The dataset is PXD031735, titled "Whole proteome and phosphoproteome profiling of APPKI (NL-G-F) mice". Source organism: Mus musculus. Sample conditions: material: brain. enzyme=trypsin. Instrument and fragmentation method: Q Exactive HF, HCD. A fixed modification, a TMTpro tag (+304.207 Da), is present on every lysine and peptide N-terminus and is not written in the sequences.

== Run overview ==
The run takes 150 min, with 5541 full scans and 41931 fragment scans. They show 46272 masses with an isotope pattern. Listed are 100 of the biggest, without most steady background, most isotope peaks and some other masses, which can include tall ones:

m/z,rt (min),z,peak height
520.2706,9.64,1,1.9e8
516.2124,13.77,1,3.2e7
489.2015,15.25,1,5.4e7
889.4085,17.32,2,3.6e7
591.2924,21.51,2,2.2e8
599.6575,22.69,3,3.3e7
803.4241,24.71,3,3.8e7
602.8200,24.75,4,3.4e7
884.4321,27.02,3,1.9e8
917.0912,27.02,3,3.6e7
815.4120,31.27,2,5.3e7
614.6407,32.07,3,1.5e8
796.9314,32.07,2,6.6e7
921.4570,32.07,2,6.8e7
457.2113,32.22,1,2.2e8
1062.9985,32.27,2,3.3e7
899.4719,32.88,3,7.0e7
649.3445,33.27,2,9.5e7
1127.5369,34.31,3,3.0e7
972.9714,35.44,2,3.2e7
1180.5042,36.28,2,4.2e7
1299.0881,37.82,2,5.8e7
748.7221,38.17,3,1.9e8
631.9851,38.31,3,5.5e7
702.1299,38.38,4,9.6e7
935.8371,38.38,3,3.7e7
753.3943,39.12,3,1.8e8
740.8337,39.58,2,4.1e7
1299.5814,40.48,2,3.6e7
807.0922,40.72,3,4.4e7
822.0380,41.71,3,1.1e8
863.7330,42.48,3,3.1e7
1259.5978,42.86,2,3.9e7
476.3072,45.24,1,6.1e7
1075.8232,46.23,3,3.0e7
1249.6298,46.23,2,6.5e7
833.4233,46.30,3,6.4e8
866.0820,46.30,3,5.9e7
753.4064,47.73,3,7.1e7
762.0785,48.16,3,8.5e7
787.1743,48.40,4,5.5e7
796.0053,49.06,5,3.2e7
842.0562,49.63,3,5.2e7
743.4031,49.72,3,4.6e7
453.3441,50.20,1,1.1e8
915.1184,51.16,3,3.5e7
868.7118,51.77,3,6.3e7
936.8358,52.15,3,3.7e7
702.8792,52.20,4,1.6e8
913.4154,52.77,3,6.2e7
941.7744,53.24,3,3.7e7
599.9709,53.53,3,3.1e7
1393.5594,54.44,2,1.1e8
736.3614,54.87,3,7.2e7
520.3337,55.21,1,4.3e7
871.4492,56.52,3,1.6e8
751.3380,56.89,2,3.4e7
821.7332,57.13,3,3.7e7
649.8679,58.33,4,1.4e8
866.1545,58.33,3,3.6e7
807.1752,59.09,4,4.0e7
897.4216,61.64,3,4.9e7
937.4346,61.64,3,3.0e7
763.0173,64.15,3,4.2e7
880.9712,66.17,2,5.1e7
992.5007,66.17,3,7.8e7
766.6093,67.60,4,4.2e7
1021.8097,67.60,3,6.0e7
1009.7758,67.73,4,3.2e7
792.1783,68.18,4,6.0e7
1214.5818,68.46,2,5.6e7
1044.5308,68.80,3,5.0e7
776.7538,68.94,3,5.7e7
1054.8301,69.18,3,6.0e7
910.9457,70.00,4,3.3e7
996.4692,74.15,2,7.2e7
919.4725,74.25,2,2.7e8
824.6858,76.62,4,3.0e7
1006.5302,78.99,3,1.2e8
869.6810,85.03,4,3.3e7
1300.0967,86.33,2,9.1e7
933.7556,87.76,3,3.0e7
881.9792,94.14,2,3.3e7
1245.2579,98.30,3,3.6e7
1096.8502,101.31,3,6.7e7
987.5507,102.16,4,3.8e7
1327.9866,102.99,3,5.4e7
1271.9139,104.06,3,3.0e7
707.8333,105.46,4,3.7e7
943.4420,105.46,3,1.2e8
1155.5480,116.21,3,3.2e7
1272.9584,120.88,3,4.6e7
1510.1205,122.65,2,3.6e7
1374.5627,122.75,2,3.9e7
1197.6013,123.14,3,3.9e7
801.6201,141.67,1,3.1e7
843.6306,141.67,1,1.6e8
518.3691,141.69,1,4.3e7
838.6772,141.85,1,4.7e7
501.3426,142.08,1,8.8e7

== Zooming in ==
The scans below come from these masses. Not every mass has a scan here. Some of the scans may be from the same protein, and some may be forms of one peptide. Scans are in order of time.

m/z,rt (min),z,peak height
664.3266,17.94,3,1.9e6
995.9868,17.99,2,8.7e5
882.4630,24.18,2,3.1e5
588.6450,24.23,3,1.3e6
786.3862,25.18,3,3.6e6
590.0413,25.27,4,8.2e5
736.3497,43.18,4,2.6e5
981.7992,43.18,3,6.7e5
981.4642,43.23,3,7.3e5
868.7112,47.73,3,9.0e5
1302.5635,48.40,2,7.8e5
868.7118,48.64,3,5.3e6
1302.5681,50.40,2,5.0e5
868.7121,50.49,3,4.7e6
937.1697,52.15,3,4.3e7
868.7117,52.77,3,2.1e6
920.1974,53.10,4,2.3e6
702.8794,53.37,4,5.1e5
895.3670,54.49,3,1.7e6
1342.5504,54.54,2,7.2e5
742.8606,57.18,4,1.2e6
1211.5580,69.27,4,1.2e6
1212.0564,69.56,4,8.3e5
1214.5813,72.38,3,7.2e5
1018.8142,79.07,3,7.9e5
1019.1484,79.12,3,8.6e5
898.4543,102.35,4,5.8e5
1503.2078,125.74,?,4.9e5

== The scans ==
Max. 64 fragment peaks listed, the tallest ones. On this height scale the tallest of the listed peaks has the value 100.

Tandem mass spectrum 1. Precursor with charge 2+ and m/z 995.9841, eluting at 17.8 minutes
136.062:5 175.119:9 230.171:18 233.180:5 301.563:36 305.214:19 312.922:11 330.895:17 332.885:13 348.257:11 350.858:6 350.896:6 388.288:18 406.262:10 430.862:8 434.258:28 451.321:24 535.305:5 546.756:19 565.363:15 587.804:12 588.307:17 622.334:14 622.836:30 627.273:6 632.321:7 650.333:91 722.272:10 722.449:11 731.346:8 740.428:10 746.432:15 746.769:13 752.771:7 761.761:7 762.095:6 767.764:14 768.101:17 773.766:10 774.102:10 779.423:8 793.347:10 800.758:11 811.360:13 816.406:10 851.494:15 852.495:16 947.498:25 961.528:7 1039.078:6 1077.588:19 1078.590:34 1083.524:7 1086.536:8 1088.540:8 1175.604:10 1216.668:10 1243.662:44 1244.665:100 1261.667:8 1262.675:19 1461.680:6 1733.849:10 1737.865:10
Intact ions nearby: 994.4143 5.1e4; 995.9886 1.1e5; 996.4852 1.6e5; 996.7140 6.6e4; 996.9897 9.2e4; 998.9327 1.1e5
Proposed peptides:
  ETDPS[Phospho]PEERDK	99%
Matched peaks: y1 at 451.32 | y3 at 722.45 | y4 at 851.49 | y6 at 1077.59 | b1 at 434.26 | b2 at 535.31 | b3 at 650.33 | y8-H3PO4 at 1243.66 | b3-H2O at 632.32 | b5-H3PO4 at 816.41 | a1 at 406.26 | a3 at 622.33 | int PEERD at 627.27 | cleaved tag at 305.21 | y4 iso1 at 852.50

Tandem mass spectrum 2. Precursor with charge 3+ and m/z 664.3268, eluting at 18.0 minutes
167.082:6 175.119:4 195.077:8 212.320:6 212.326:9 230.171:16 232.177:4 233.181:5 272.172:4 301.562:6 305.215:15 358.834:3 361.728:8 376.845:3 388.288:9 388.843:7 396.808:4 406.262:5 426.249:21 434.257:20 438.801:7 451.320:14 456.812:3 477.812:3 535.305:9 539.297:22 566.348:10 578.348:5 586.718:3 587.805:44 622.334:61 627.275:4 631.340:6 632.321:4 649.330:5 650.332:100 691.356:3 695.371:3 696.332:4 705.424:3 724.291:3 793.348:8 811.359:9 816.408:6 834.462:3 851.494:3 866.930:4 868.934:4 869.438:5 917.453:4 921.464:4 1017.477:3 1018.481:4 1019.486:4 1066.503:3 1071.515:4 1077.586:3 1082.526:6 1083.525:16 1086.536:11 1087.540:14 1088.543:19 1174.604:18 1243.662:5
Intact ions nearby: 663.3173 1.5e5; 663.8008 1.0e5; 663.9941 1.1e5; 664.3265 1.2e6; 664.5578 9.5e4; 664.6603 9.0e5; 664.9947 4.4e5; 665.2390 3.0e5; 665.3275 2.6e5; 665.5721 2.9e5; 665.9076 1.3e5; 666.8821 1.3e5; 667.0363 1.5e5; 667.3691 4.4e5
Same neutral mass as scan 1, at another charge and at about the same time. Recurring here: scan 1's b1, b2, b3, y1, y4 and y6.
Proposed peptides:
  ETDPS[Phospho]PEERDK	99%
Matched peaks: y1 at 451.32 | y2 at 566.35 | y3^2+ at 361.73 | y4 at 851.49 | y4^2+ at 426.25 | y6 at 1077.59 | y6^2+ at 539.30 | b1 at 434.26 | b2 at 535.31 | b3 at 650.33 | y3-NH3 at 705.42 | y4-NH3 at 834.46 | y8-H3PO4 at 1243.66 | b3-H2O at 632.32 | b5-H3PO4 at 816.41 | a1 at 406.26 | a3 at 622.33 | int PEERD at 627.28 | cleaved tag at 305.22

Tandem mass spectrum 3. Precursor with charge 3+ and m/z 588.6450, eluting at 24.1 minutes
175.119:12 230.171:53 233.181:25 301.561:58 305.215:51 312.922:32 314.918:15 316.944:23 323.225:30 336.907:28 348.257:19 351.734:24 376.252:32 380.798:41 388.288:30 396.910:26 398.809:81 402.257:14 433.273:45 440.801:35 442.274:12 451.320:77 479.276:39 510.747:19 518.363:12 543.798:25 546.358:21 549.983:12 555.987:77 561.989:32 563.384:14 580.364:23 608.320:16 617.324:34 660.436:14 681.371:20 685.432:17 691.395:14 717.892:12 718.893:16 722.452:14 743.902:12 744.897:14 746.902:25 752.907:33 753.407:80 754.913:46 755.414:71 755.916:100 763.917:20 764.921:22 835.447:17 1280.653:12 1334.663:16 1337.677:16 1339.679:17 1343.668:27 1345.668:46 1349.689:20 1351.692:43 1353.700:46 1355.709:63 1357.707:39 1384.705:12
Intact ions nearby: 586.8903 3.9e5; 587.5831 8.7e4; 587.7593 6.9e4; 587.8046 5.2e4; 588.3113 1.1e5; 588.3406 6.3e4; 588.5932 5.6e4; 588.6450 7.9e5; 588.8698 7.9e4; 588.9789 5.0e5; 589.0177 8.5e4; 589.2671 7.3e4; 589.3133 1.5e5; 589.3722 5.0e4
Proposed peptides:
  AGLREGS[Phospho]EEK	99%
Matched peaks: y1 at 451.32 | y2 at 580.36 | b1 at 376.25 | b2 at 433.27 | b3 at 546.36 | b4^2+ at 351.73 | y3-H2O at 691.40 | y5-H3PO4 at 835.45 | b4-NH3 at 685.43 | b7-H3PO4^2+ at 479.28 | b8-H3PO4^2+ at 543.80 | b9-H3PO4^2+ at 608.32 | a1 at 348.26 | a3 at 518.36 | precursor-H3PO4^3+ at 555.99 | cleaved tag at 305.22

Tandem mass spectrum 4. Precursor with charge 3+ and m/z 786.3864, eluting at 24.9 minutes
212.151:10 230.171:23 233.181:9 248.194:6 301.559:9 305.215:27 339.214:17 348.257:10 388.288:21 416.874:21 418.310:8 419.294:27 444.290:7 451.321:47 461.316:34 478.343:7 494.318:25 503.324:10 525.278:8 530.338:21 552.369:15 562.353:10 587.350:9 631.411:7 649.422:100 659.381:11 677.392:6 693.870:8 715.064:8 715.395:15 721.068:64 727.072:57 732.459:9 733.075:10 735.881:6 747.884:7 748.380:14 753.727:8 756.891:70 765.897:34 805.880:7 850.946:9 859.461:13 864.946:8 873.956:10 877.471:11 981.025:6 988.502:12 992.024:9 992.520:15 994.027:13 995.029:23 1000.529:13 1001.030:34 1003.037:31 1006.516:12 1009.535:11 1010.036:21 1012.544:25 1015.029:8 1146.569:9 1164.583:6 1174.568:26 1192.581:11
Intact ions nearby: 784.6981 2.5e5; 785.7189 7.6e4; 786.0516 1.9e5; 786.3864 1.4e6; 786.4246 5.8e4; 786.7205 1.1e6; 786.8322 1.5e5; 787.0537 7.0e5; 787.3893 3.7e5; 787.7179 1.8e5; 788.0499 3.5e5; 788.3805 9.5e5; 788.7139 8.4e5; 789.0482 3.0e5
Proposed peptides:
  RS[Phospho]EAEEGEVRT[Phospho]PTK	98%
Matched peaks: y1 at 451.32 | y2 at 552.37 | y3 at 649.42 | b1 at 461.32 | y3-H2O at 631.41 | y4-H3PO4 at 732.46 | y6-H3PO4^2+ at 494.32 | y8-H3PO4^2+ at 587.35 | b2-H3PO4 at 530.34 | b3-H3PO4 at 659.38 | b5-H3PO4 at 859.46 | b6-H3PO4 at 988.50 | b8-H3PO4 at 1174.57 | b11-H3PO4^2+ at 805.88 | precursor-H3PO4^3+ at 753.73 | cleaved tag at 305.22

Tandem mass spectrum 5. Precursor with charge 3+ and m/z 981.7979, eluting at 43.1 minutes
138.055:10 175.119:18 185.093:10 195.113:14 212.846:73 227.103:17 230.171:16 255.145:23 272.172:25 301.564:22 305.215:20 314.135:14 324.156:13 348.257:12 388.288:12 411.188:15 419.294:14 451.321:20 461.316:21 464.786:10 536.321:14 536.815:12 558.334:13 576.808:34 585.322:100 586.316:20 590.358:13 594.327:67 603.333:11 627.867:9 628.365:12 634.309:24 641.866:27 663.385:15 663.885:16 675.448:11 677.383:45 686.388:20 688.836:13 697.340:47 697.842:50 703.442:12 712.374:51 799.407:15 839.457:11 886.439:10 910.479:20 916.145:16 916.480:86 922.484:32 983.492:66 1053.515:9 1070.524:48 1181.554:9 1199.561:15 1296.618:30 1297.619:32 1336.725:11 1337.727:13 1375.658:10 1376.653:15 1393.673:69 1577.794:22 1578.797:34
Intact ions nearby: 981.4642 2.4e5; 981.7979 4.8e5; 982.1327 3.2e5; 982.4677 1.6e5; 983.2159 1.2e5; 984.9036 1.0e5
Proposed peptides:
  RELS[Phospho]RS[Phospho]GDLAPPESPSSPGQASPR at M+1	98%
Matched peaks: y1 at 175.12 | y2 at 272.17 | y7 at 712.37 | y8 at 799.41 | y9 at 886.44 | y10 at 983.49 | y11 at 1070.52 | y12 at 1199.56 | y13 at 1296.62 | y14 at 1393.67 | y14^2+ at 697.34 | y16 at 1577.79 | b1 at 461.32 | b2 at 590.36 | b3 at 703.44 | y2-NH3 at 255.15 | y12-H2O at 1181.55 | y14-H2O at 1375.66 | y14-NH3 at 1376.65 | b5-H3PO4^2+ at 464.79 | b8-H3PO4^2+ at 634.31 | a3 at 675.45 | int PES at 314.14 | int PPE at 324.16 | int PPES at 411.19 | cleaved tag at 305.22 | y14^2+ iso1 at 697.84 | y13 iso1 at 1297.62 | y16 iso1 at 1578.80

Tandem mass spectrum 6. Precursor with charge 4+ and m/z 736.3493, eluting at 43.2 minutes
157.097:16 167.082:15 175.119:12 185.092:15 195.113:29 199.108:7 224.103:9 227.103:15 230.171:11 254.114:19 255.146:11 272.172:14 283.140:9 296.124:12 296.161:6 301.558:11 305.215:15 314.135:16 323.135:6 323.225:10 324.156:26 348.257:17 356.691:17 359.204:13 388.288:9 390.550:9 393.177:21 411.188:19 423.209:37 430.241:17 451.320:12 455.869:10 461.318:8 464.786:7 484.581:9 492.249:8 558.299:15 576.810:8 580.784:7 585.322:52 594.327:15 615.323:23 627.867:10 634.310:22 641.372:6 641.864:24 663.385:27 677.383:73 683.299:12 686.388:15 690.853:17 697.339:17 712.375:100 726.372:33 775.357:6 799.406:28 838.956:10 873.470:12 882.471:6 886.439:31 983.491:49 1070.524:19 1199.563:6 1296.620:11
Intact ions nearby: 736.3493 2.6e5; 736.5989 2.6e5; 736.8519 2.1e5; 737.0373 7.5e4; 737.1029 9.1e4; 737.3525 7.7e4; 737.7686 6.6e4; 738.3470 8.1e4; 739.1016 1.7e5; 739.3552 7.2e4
Proposed peptides:
  RELS[Phospho]RS[Phospho]GDLAPPESPSSPGQASPR	99%
Matched peaks: y1 at 175.12 | y2 at 272.17 | y3 at 359.20 | y4 at 430.24 | y5 at 558.30 | y6 at 615.32 | y7 at 712.38 | y7^2+ at 356.69 | y8 at 799.41 | y9 at 886.44 | y10 at 983.49 | y10^2+ at 492.25 | y11 at 1070.52 | y12 at 1199.56 | y13 at 1296.62 | y14^2+ at 697.34 | b1 at 461.32 | b8^2+ at 683.30 | b8^3+ at 455.87 | b10^2+ at 775.36 | y2-NH3 at 255.15 | b5-H3PO4^2+ at 464.79 | b8-H3PO4^2+ at 634.31 | b9-H3PO4^2+ at 690.85 | b10-H3PO4^2+ at 726.37 | int SP-CO at 157.10 | int SP-H2O at 167.08 | int SP at 185.09 | int PP at 195.11 | int PE-CO at 199.11 | int PE at 227.10 | int PGQ at 283.14 | int PES-H2O at 296.12 | int PES at 314.14 | int PPE at 324.16 | int PPES at 411.19 | cleaved tag at 305.22

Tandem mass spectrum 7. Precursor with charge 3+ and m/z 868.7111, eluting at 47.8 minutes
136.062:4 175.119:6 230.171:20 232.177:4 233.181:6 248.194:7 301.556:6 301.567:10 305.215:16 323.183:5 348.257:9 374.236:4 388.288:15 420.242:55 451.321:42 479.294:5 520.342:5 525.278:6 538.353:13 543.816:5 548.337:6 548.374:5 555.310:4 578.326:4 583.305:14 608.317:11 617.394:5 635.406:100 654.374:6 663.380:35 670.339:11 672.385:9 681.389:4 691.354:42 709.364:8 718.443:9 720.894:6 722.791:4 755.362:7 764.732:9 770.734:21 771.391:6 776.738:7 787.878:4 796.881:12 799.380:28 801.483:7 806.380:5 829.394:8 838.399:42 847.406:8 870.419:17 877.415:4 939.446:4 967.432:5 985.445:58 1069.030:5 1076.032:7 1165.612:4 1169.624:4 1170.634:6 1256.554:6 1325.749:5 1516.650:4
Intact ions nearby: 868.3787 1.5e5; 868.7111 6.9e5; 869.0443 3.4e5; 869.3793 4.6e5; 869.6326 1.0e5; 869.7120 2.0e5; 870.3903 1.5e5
Proposed peptides:
  DYSEADGLS[Phospho]ERT[Phospho]T[Phospho]PSK	90%
Matched peaks: y1 at 451.32 | y2 at 538.35 | y3 at 635.41 | b1 at 420.24 | b2 at 583.31 | b3 at 670.34 | b4 at 799.38 | b5 at 870.42 | b6 at 985.45 | y2-H2O at 520.34 | y3-H2O at 617.39 | y4-H3PO4 at 718.44 | b6-H2O at 967.43 | b11-H3PO4^2+ at 755.36 | a2 at 555.31 | a4 at 771.39 | cleaved tag at 305.22

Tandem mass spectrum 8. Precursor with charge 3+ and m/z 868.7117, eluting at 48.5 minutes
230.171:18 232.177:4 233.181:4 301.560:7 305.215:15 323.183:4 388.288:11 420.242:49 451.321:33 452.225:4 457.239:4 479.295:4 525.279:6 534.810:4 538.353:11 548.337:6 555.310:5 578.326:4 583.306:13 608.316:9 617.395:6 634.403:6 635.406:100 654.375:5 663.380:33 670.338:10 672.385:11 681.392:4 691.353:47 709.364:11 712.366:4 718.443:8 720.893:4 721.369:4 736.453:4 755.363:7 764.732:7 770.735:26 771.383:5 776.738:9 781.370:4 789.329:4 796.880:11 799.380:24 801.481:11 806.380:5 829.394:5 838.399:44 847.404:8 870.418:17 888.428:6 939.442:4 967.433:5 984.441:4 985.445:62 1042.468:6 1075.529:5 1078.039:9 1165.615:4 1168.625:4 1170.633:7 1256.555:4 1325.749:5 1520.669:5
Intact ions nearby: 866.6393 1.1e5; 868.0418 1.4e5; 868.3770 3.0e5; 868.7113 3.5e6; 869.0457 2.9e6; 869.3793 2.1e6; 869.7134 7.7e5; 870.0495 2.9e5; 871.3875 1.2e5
The same precursor as scan 7. Recurring here: scan 7's b2, b3, b4, b5, b6, y1, y2 and y3.
Proposed peptides:
  DYSEADGLS[Phospho]ERT[Phospho]T[Phospho]PSK	95%
Matched peaks: y1 at 451.32 | y2 at 538.35 | y3 at 635.41 | b1 at 420.24 | b2 at 583.31 | b3 at 670.34 | b4 at 799.38 | b5 at 870.42 | b6 at 985.45 | b7 at 1042.47 | y3-H2O at 617.40 | y4-H3PO4 at 718.44 | b4-H2O at 781.37 | b6-H2O at 967.43 | b11-H3PO4^2+ at 755.36 | a2 at 555.31 | a4 at 771.38 | cleaved tag at 305.22

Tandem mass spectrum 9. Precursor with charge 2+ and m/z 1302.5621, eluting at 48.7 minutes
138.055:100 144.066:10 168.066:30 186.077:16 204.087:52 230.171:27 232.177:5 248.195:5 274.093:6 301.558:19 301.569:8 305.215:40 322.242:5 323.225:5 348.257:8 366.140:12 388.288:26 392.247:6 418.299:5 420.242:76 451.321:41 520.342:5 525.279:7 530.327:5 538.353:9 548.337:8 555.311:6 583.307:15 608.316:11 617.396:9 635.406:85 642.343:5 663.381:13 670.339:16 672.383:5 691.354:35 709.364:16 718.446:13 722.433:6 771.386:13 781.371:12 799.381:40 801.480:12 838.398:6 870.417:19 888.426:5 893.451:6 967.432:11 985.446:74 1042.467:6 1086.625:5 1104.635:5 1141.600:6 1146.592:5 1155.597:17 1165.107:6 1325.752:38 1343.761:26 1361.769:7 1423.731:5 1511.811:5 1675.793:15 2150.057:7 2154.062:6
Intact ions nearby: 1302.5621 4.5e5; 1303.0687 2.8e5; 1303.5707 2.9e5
The same neutral mass as scan 7, at another charge. Shared peaks include scan 7's b2, b3, b4, b5, b6, y1, y2 and y3.
Proposed peptides:
  DYSEADGLS[Phospho]ERT[Phospho]T[Phospho]PSK	90%
Matched peaks: y1 at 451.32 | y2 at 538.35 | y3 at 635.41 | b1 at 420.24 | b2 at 583.31 | b3 at 670.34 | b4 at 799.38 | b5 at 870.42 | b6 at 985.45 | b7 at 1042.47 | y2-H2O at 520.34 | y3-H2O at 617.40 | y4-H3PO4 at 718.45 | b4-H2O at 781.37 | b6-H2O at 967.43 | a1 at 392.25 | a2 at 555.31 | a3 at 642.34 | a4 at 771.39 | cleaved tag at 305.22

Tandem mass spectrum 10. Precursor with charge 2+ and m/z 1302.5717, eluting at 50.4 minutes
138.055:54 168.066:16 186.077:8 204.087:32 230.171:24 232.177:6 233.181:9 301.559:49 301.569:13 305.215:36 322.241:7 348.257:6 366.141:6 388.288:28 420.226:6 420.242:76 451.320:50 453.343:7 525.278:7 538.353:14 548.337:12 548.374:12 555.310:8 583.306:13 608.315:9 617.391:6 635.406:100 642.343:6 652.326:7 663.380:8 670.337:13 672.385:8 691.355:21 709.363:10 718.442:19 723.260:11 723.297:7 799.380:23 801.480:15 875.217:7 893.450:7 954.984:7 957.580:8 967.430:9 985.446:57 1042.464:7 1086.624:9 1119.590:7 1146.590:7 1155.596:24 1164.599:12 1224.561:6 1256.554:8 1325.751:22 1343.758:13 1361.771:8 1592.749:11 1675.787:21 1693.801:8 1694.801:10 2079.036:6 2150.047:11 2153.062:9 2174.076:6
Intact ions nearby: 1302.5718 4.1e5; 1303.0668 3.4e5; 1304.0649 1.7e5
Same neutral mass as scan 8, in a different charge state, but 2 min later. Shared peaks include that scan's b2, b3, b4, b6, b7, y1, y2 and y3.
Proposed peptides:
  DYSEADGLS[Phospho]ERT[Phospho]T[Phospho]PSK	85%
Matched peaks: y1 at 451.32 | y2 at 538.35 | y3 at 635.41 | b1 at 420.24 | b2 at 583.31 | b3 at 670.34 | b4 at 799.38 | b6 at 985.45 | b7 at 1042.46 | y3-H2O at 617.39 | y4-H3PO4 at 718.44 | b3-H2O at 652.33 | b6-H2O at 967.43 | b9-H3PO4 at 1224.56 | a2 at 555.31 | a3 at 642.34 | cleaved tag at 305.22

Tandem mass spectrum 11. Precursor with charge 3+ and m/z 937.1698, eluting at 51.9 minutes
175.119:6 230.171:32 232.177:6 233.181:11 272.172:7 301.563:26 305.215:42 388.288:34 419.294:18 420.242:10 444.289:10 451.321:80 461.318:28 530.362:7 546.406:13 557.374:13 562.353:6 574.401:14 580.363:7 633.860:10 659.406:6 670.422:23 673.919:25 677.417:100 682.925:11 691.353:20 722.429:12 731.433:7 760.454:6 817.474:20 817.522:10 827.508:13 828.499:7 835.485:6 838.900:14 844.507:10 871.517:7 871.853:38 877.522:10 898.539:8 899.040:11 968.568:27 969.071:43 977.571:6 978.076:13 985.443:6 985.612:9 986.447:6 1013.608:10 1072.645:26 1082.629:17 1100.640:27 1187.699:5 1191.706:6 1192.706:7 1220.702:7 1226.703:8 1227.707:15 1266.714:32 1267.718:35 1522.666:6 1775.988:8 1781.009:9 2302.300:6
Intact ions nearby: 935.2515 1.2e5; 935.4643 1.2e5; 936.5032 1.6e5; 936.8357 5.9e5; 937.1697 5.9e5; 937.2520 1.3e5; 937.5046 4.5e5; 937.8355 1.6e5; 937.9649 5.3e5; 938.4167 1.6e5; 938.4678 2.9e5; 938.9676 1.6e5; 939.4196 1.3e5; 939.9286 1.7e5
Proposed peptides:
  RLPSSPASPS[Phospho]PKGT[Phospho]PEK at M+1	98%
Matched peaks: y1 at 451.32 | y2 at 580.36 | y3 at 677.42 | b1 at 461.32 | b2 at 574.40 | b7 at 1013.61 | b8 at 1100.64 | y2-H2O at 562.35 | y3-H2O at 659.41 | y4-H3PO4 at 760.45 | y5-H3PO4 at 817.47 | y7-H3PO4^2+ at 673.92 | b2-NH3 at 557.37 | b5-H2O at 827.51 | b5-NH3 at 828.50 | b8-H2O at 1082.63 | b10-H3PO4 at 1266.71 | b10-H3PO4^2+ at 633.86 | b12-H3PO4^2+ at 898.54 | a2 at 546.41 | a7 at 985.61 | a8 at 1072.65 | int PK at 530.36 | cleaved tag at 305.22 | b12-H3PO4^2+ iso1 at 899.04 | b10-H3PO4 iso1 at 1267.72

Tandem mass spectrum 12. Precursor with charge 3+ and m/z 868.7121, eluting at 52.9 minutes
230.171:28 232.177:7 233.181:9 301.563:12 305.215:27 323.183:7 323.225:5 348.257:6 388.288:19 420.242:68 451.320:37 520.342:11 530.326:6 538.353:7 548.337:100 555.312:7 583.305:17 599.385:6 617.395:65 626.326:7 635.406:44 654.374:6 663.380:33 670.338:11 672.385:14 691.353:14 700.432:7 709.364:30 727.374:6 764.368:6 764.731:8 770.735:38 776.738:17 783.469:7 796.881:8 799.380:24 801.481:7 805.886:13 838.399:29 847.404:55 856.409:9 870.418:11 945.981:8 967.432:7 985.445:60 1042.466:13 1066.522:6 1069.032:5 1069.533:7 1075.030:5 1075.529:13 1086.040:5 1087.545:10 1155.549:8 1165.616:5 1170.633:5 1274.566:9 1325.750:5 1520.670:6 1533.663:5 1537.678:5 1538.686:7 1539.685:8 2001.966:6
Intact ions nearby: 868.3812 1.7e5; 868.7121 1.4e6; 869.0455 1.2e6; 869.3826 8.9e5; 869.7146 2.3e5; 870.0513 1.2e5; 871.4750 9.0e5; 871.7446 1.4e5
The same precursor as scan 8, but 4 min later. The peaks in common include that scan's b3, b4, b5, b6, b7, y1, y2 and y3.
Proposed peptides:
  DYSEADGLS[Phospho]ERT[Phospho]T[Phospho]PSK	60%
  DYSEADGLSERT[Phospho]T[Phospho]PS[Phospho]K	35%
Matched peaks (first sequence): y1 at 451.32 | y2 at 538.35 | y3 at 635.41 | b1 at 420.24 | b2 at 583.31 | b3 at 670.34 | b4 at 799.38 | b5 at 870.42 | b6 at 985.45 | b7 at 1042.47 | b8 at 1155.55 | y2-H2O at 520.34 | y3-H2O at 617.40 | b6-H2O at 967.43 | a2 at 555.31 | cleaved tag at 305.22

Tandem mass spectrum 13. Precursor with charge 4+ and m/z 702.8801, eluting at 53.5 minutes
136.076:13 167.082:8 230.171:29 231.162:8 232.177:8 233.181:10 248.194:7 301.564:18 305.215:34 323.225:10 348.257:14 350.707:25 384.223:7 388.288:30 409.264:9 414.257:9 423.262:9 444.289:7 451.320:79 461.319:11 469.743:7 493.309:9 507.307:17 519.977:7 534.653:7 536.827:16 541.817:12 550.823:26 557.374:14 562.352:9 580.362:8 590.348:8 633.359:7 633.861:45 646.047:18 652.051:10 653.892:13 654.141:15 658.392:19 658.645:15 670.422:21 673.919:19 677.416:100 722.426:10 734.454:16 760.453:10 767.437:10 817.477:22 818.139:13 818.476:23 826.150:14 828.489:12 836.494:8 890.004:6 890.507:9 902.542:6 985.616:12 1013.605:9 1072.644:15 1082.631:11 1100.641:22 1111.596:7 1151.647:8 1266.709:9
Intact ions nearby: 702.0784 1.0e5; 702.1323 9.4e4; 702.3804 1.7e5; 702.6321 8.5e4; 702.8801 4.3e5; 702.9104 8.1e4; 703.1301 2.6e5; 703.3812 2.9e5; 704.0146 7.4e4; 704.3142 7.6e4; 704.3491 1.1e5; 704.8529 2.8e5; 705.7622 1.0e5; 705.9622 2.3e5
Proposed peptides:
  RLPSSPASPS[Phospho]PKGT[Phospho]PEK	95%
Matched peaks: y1 at 451.32 | y2 at 580.36 | y3 at 677.42 | b1 at 461.32 | b1^2+ at 231.16 | b5^2+ at 423.26 | b7 at 1013.61 | b7^2+ at 507.31 | b8 at 1100.64 | b8^2+ at 550.82 | y2-H2O at 562.35 | y4-H3PO4 at 760.45 | y5-H3PO4 at 817.48 | y7-H3PO4^2+ at 673.92 | b2-NH3 at 557.37 | b5-NH3 at 828.49 | b5-H2O^2+ at 414.26 | b8-H2O at 1082.63 | b8-H2O^2+ at 541.82 | b9-H2O^2+ at 590.35 | b10-H3PO4 at 1266.71 | b10-H3PO4^2+ at 633.86 | a7 at 985.62 | a8 at 1072.64 | cleaved tag at 305.22 | y5-H3PO4 iso1 at 818.48

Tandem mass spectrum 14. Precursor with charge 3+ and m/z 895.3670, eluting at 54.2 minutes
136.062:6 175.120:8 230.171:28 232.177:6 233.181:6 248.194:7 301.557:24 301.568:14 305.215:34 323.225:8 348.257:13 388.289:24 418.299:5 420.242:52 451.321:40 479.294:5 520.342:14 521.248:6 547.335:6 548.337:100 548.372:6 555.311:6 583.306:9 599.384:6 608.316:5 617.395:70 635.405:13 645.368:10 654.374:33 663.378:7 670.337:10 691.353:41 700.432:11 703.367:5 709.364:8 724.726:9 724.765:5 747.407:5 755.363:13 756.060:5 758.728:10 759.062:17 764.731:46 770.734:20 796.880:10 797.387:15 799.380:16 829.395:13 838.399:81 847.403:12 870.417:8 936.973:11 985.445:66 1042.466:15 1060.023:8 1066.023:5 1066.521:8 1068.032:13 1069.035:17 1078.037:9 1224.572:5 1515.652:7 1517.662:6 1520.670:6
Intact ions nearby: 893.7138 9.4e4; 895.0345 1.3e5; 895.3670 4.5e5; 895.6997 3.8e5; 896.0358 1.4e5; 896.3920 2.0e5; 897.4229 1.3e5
Relative to scan 10, the neutral mass is about 79.95 Da heavier. Shared peaks include that scan's b1, b2, b3, b4, b6, b7 and y1.
Proposed peptides:
  DYSEADGLS[Phospho]ERT[Phospho]T[Phospho]PS[Phospho]K	95%
Matched peaks: y1 at 451.32 | b1 at 420.24 | b2 at 583.31 | b3 at 670.34 | b4 at 799.38 | b5 at 870.42 | b6 at 985.45 | b7 at 1042.47 | y2-H3PO4 at 520.34 | y3-H3PO4 at 617.40 | b9-H3PO4 at 1224.57 | b11-H3PO4^2+ at 755.36 | a2 at 555.31 | cleaved tag at 305.22

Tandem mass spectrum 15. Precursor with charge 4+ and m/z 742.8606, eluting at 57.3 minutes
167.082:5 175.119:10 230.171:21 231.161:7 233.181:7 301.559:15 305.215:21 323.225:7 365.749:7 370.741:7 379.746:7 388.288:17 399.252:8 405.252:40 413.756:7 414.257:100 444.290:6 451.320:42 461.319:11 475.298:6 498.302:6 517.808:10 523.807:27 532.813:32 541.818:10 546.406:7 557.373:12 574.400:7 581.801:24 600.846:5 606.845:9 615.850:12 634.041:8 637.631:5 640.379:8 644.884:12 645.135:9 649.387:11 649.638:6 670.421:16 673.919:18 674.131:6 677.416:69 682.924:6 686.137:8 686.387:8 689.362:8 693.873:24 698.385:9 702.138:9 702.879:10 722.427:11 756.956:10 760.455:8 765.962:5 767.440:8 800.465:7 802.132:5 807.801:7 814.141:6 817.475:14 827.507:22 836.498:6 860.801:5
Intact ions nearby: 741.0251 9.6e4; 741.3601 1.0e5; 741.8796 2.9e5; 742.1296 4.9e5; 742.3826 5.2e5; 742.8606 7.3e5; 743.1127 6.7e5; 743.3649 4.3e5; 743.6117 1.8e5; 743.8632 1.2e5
Compared with scan 13, the neutral mass is about 159.92 Da heavier. The peaks in common include that scan's b1, b1^2+, y1 and y3.
Proposed peptides:
  RLPSS[Phospho]PAS[Phospho]PS[Phospho]PKGT[Phospho]PEK	70%
  RLPS[Phospho]SPAS[Phospho]PS[Phospho]PKGT[Phospho]PEK	10%
Matched peaks (first sequence): y1 at 451.32 | y3 at 677.42 | y11^3+ at 649.64 | b1 at 461.32 | b1^2+ at 231.16 | b2 at 574.40 | b4^2+ at 379.75 | y4-H3PO4 at 760.46 | y5-H3PO4 at 817.48 | y7-H3PO4^2+ at 673.92 | b2-NH3 at 557.37 | b4-H2O^2+ at 370.74 | b5-H3PO4 at 827.51 | b5-H3PO4^2+ at 414.26 | b7-H3PO4^2+ at 498.30 | b8-H3PO4^2+ at 581.80 | a2 at 546.41 | cleaved tag at 305.22

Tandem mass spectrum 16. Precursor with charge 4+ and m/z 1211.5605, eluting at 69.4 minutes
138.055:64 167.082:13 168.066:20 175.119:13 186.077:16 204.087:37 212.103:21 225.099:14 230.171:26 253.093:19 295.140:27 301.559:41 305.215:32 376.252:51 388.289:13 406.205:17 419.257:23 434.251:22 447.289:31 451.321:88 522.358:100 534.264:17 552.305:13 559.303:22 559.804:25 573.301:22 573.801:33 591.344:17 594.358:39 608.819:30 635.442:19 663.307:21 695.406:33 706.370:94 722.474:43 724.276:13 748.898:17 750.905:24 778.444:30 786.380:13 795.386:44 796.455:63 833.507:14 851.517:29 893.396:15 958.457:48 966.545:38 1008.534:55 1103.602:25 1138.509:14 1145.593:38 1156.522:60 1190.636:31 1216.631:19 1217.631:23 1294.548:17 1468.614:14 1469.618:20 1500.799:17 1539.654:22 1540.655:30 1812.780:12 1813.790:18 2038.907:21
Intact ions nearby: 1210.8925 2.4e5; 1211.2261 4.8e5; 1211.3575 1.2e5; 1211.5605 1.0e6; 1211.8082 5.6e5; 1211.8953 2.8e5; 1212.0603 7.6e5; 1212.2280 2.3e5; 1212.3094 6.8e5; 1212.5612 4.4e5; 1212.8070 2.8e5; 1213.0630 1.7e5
Proposed peptides:
  NTADHDES[Phospho]PPRT[Phospho]PTGNAPSSESDIDISSPNVSHDESIAK	20%
  NTADHDES[Phospho]PPRTPTGNAPSSESDIDISS[Phospho]PNVSHDESIAK	15%
  NTADHDES[Phospho]PPRTPTGNAPS[Phospho]SESDIDISSPNVSHDESIAK	10%
  NTADHDES[Phospho]PPRTPTGNAPSS[Phospho]ESDIDISSPNVSHDESIAK	10%
Matched peaks (first sequence): y1 at 451.32 | y2 at 522.36 | y3 at 635.44 | y4 at 722.47 | y5 at 851.52 | y6 at 966.55 | y7 at 1103.60 | y7^2+ at 552.31 | y8 at 1190.64 | y11 at 1500.80 | y11^2+ at 750.91 | y16^2+ at 1008.53 | b1 at 419.26 | b3 at 591.34 | b4 at 706.37 | b6 at 958.46 | y5-H2O at 833.51 | b8-H3PO4 at 1156.52 | cleaved tag at 305.22

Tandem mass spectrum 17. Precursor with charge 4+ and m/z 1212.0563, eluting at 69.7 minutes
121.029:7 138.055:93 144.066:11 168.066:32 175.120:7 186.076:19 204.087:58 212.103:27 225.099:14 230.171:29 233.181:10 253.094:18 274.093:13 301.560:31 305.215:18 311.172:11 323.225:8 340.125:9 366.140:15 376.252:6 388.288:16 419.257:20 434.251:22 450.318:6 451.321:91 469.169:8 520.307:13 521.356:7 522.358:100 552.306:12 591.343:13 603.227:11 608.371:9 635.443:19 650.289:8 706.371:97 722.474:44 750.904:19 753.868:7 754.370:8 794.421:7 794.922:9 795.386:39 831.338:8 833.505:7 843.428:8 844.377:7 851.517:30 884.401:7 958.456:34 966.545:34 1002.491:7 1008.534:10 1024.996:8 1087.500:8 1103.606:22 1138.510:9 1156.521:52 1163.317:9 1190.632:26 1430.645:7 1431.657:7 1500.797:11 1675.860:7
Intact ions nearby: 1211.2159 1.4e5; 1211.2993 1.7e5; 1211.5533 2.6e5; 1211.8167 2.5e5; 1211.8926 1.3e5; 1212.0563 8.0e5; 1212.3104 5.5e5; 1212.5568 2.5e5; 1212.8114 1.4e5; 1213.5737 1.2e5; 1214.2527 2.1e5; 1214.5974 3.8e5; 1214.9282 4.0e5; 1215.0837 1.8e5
Proposed peptides:
  NTADHDES[Phospho]PPRT[Phospho]PTGNAPSSESDIDISSPNVSHDESIAK at M+2	80%
  NTADHDES[Phospho]PPRTPTGNAPSSES[Phospho]DIDISSPNVSHDESIAK at M+2	5%
Matched peaks (first sequence): y1 at 451.32 | y2 at 522.36 | y3 at 635.44 | y4 at 722.47 | y5 at 851.52 | y6 at 966.55 | y7 at 1103.61 | y7^2+ at 552.31 | y8 at 1190.63 | y11 at 1500.80 | y11^2+ at 750.90 | y12^2+ at 794.42 | y16^2+ at 1008.53 | b1 at 419.26 | b2 at 520.31 | b3 at 591.34 | b4 at 706.37 | b5 at 843.43 | b6 at 958.46 | b7 at 1087.50 | y5-H2O at 833.51 | b8-H3PO4 at 1156.52 | b11-H3PO4^2+ at 753.87 | b12-H3PO4^2+ at 844.38 | int PN at 212.10 | int SH at 225.10 | int DH at 253.09 | int PNV at 311.17 | int SHD at 340.13 | int SHDE at 469.17 | int PSSESD at 603.23 | int PNVSHD at 650.29 | cleaved tag at 305.22 | b11-H3PO4^2+ iso1 at 754.37 | y12^2+ iso1 at 794.92

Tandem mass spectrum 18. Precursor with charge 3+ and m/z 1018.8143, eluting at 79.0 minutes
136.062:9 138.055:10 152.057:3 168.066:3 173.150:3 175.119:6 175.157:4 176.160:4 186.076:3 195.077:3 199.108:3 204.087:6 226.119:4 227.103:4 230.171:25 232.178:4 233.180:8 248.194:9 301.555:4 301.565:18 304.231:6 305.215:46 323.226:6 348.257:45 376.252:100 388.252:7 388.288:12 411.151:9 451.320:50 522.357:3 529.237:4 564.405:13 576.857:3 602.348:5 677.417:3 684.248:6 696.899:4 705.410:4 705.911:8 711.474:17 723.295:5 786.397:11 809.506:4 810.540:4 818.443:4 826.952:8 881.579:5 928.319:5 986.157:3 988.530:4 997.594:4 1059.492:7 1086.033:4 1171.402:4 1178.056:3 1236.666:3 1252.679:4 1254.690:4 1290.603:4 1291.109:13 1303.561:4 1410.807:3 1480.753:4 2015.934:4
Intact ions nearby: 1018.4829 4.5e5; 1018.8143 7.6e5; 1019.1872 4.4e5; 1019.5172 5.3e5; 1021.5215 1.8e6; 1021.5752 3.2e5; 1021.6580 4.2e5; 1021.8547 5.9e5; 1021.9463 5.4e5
Proposed peptides:
  APES[Phospho]DTGDEDQDQERDAVFLK at M+1	80%
  APESDT[Phospho]GDEDQDQERDAVFLK at M+1	20%
Matched peaks (first sequence): y1 at 451.32 | y2 at 564.41 | y3 at 711.47 | y4 at 810.54 | y5 at 881.58 | y7^2+ at 576.86 | y9^2+ at 705.41 | y11^2+ at 826.95 | b1 at 376.25 | b3 at 602.35 | y9-NH3^2+ at 696.90 | y11-NH3^2+ at 818.44 | y20-H3PO4^2+ at 1290.60 | b5-H3PO4 at 786.40 | b8-H3PO4 at 1059.49 | b10-H3PO4 at 1303.56 | a1 at 348.26 | int PE-CO at 199.11 | int PE at 227.10 | int DQER at 529.24 | cleaved tag at 305.22 | y9^2+ iso1 at 705.91 | y20-H3PO4^2+ iso1 at 1291.11

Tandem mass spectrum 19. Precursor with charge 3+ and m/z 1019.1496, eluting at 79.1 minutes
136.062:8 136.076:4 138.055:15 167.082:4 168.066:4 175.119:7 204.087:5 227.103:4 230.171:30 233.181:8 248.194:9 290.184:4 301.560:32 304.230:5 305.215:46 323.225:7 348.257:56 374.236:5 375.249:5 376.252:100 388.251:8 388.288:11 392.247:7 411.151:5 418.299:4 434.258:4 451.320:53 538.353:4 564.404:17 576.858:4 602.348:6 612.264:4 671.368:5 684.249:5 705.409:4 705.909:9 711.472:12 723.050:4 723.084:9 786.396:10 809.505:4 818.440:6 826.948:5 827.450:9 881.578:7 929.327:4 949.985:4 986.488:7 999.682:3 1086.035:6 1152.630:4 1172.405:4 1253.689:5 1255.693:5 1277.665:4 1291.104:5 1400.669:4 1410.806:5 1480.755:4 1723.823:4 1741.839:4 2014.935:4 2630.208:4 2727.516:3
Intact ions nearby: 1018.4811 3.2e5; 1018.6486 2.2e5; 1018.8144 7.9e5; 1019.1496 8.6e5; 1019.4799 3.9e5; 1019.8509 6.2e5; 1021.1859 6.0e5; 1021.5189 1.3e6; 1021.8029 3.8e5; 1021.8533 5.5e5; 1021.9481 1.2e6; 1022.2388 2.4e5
Proposed peptides:
  APES[Phospho]DTGDEDQDQERDAVFLK at M+2	85%
  APESDT[Phospho]GDEDQDQERDAVFLK at M+2	15%
Matched peaks (first sequence): y1 at 451.32 | y2 at 564.40 | y3 at 711.47 | y5 at 881.58 | y7^2+ at 576.86 | y9^2+ at 705.41 | y11^2+ at 826.95 | b1 at 376.25 | b3 at 602.35 | y11-NH3^2+ at 818.44 | b4-H3PO4 at 671.37 | b5-H3PO4 at 786.40 | a1 at 348.26 | int PE at 227.10 | cleaved tag at 305.22 | y9^2+ iso1 at 705.91 | y11^2+ iso1 at 827.45

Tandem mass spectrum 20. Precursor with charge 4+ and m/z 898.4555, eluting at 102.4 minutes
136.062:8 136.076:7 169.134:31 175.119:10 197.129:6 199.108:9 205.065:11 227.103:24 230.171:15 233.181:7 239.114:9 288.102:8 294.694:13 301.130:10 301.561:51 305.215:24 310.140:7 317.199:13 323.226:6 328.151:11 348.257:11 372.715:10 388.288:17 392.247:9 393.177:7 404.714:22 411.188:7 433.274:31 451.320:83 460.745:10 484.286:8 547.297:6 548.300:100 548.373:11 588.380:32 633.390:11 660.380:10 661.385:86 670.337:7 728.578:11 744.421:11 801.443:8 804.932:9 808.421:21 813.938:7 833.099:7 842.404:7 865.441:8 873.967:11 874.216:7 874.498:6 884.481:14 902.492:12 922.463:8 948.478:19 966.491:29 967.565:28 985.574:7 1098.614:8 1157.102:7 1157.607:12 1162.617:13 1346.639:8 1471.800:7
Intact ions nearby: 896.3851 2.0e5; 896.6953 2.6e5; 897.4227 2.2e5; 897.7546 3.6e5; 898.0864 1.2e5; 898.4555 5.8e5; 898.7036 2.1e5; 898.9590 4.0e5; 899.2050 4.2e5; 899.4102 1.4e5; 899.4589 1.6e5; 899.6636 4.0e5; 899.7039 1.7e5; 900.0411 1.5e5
Proposed peptides:
  QDIM[Oxidation]GTPVPETTLYHTFQQSS[Phospho]LQHK	55%
  QDIM[Oxidation]GTPVPETTLYHTFQQS[Phospho]SLQHK	40%
Matched peaks (first sequence): y1 at 451.32 | y2 at 588.38 | y2^2+ at 294.69 | y8^2+ at 670.34 | b1 at 433.27 | b2 at 548.30 | b3 at 661.39 | b4 at 808.42 | b5 at 865.44 | b6 at 966.49 | b8 at 1162.62 | y6-H3PO4 at 985.57 | y11-H3PO4^2+ at 813.94 | b4-CH4SO at 744.42 | b5-CH4SO at 801.44 | b6-CH4SO at 902.49 | b6-H2O at 948.48 | b8-CH4SO at 1098.61 | a3 at 633.39 | int PV-CO at 169.13 | int PV at 197.13 | int TP at 199.11 | int M[Oxidation]G at 205.07 | int PE at 227.10 | int HT at 239.11 | int YH at 301.13 | int PET-H2O at 310.14 | int PET at 328.15 | Y immonium at 136.08 | cleaved tag at 305.22

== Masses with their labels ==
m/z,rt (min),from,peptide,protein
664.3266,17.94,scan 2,ETDPS[Phospho]PEERDK,Epb41l1
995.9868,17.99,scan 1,ETDPS[Phospho]PEERDK,Epb41l1
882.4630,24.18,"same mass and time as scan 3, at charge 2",AGLREGS[Phospho]EEK,Epb41l1
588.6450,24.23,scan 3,AGLREGS[Phospho]EEK,Epb41l1
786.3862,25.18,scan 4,RS[Phospho]EAEEGEVRT[Phospho]PTK,Epb41l1
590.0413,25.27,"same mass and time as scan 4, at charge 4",RS[Phospho]EAEEGEVRT[Phospho]PTK,Epb41l1
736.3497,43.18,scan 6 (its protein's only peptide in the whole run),RELS[Phospho]RS[Phospho]GDLAPPESPSSPGQASPR,Spata2l (rests on one peptide)
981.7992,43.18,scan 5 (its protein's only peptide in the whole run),RELS[Phospho]RS[Phospho]GDLAPPESPSSPGQASPR at M+1,Spata2l (rests on one peptide)
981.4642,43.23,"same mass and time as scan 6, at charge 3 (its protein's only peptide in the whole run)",RELS[Phospho]RS[Phospho]GDLAPPESPSSPGQASPR,Spata2l (rests on one peptide)
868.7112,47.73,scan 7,DYSEADGLS[Phospho]ERT[Phospho]T[Phospho]PSK,Epb41l1
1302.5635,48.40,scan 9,DYSEADGLS[Phospho]ERT[Phospho]T[Phospho]PSK,Epb41l1
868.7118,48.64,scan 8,DYSEADGLS[Phospho]ERT[Phospho]T[Phospho]PSK,Epb41l1
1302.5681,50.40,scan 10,DYSEADGLS[Phospho]ERT[Phospho]T[Phospho]PSK,Epb41l1
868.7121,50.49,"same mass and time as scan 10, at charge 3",DYSEADGLS[Phospho]ERT[Phospho]T[Phospho]PSK,Epb41l1
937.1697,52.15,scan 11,RLPSSPASPS[Phospho]PKGT[Phospho]PEK at M+1,Epb41l1
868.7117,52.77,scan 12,DYSEADGLS[Phospho]ERT[Phospho]T[Phospho]PSK (site uncertain),Epb41l1
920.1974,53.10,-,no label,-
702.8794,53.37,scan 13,RLPSSPASPS[Phospho]PKGT[Phospho]PEK,Epb41l1
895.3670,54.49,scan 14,DYSEADGLS[Phospho]ERT[Phospho]T[Phospho]PS[Phospho]K,Epb41l1
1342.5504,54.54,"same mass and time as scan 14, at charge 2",DYSEADGLS[Phospho]ERT[Phospho]T[Phospho]PS[Phospho]K,Epb41l1
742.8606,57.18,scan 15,RLPSS[Phospho]PAS[Phospho]PS[Phospho]PKGT[Phospho]PEK (uncertain),"Epb41l1, if the peptide is right"
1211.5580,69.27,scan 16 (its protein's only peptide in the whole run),NTADHDES[Phospho]PPRT[Phospho]PTGNAPSSESDIDISSPNVSHDESIAK (only a guess),"Kat7, if the peptide is right (rests on one peptide)"
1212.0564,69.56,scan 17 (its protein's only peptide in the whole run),NTADHDES[Phospho]PPRT[Phospho]PTGNAPSSESDIDISSPNVSHDESIAK at M+2 (site uncertain),Kat7 (rests on one peptide)
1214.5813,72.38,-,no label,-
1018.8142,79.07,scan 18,APES[Phospho]DTGDEDQDQERDAVFLK at M+1 (site uncertain),Epb41l1
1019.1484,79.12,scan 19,APES[Phospho]DTGDEDQDQERDAVFLK at M+2 (site uncertain),Epb41l1
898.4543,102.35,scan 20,QDIM[Oxidation]GTPVPETTLYHTFQQSS[Phospho]LQHK (site uncertain),Cnksr2
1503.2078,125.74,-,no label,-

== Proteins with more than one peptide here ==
- Scans 1, 2, 3, 4, 7, 8, 9, 10, 11, 12, 13, 14, 18 and 19: 6 peptides of Erythrocyte membrane protein band 4.1 like 1 (Epb41l1, E9PV14). These scans cover residues 67-82, 464-477, 536-552, 1235-1244, 1252-1272 and 1541-1551 of its 1556 residues. Scan 15 may belong here too.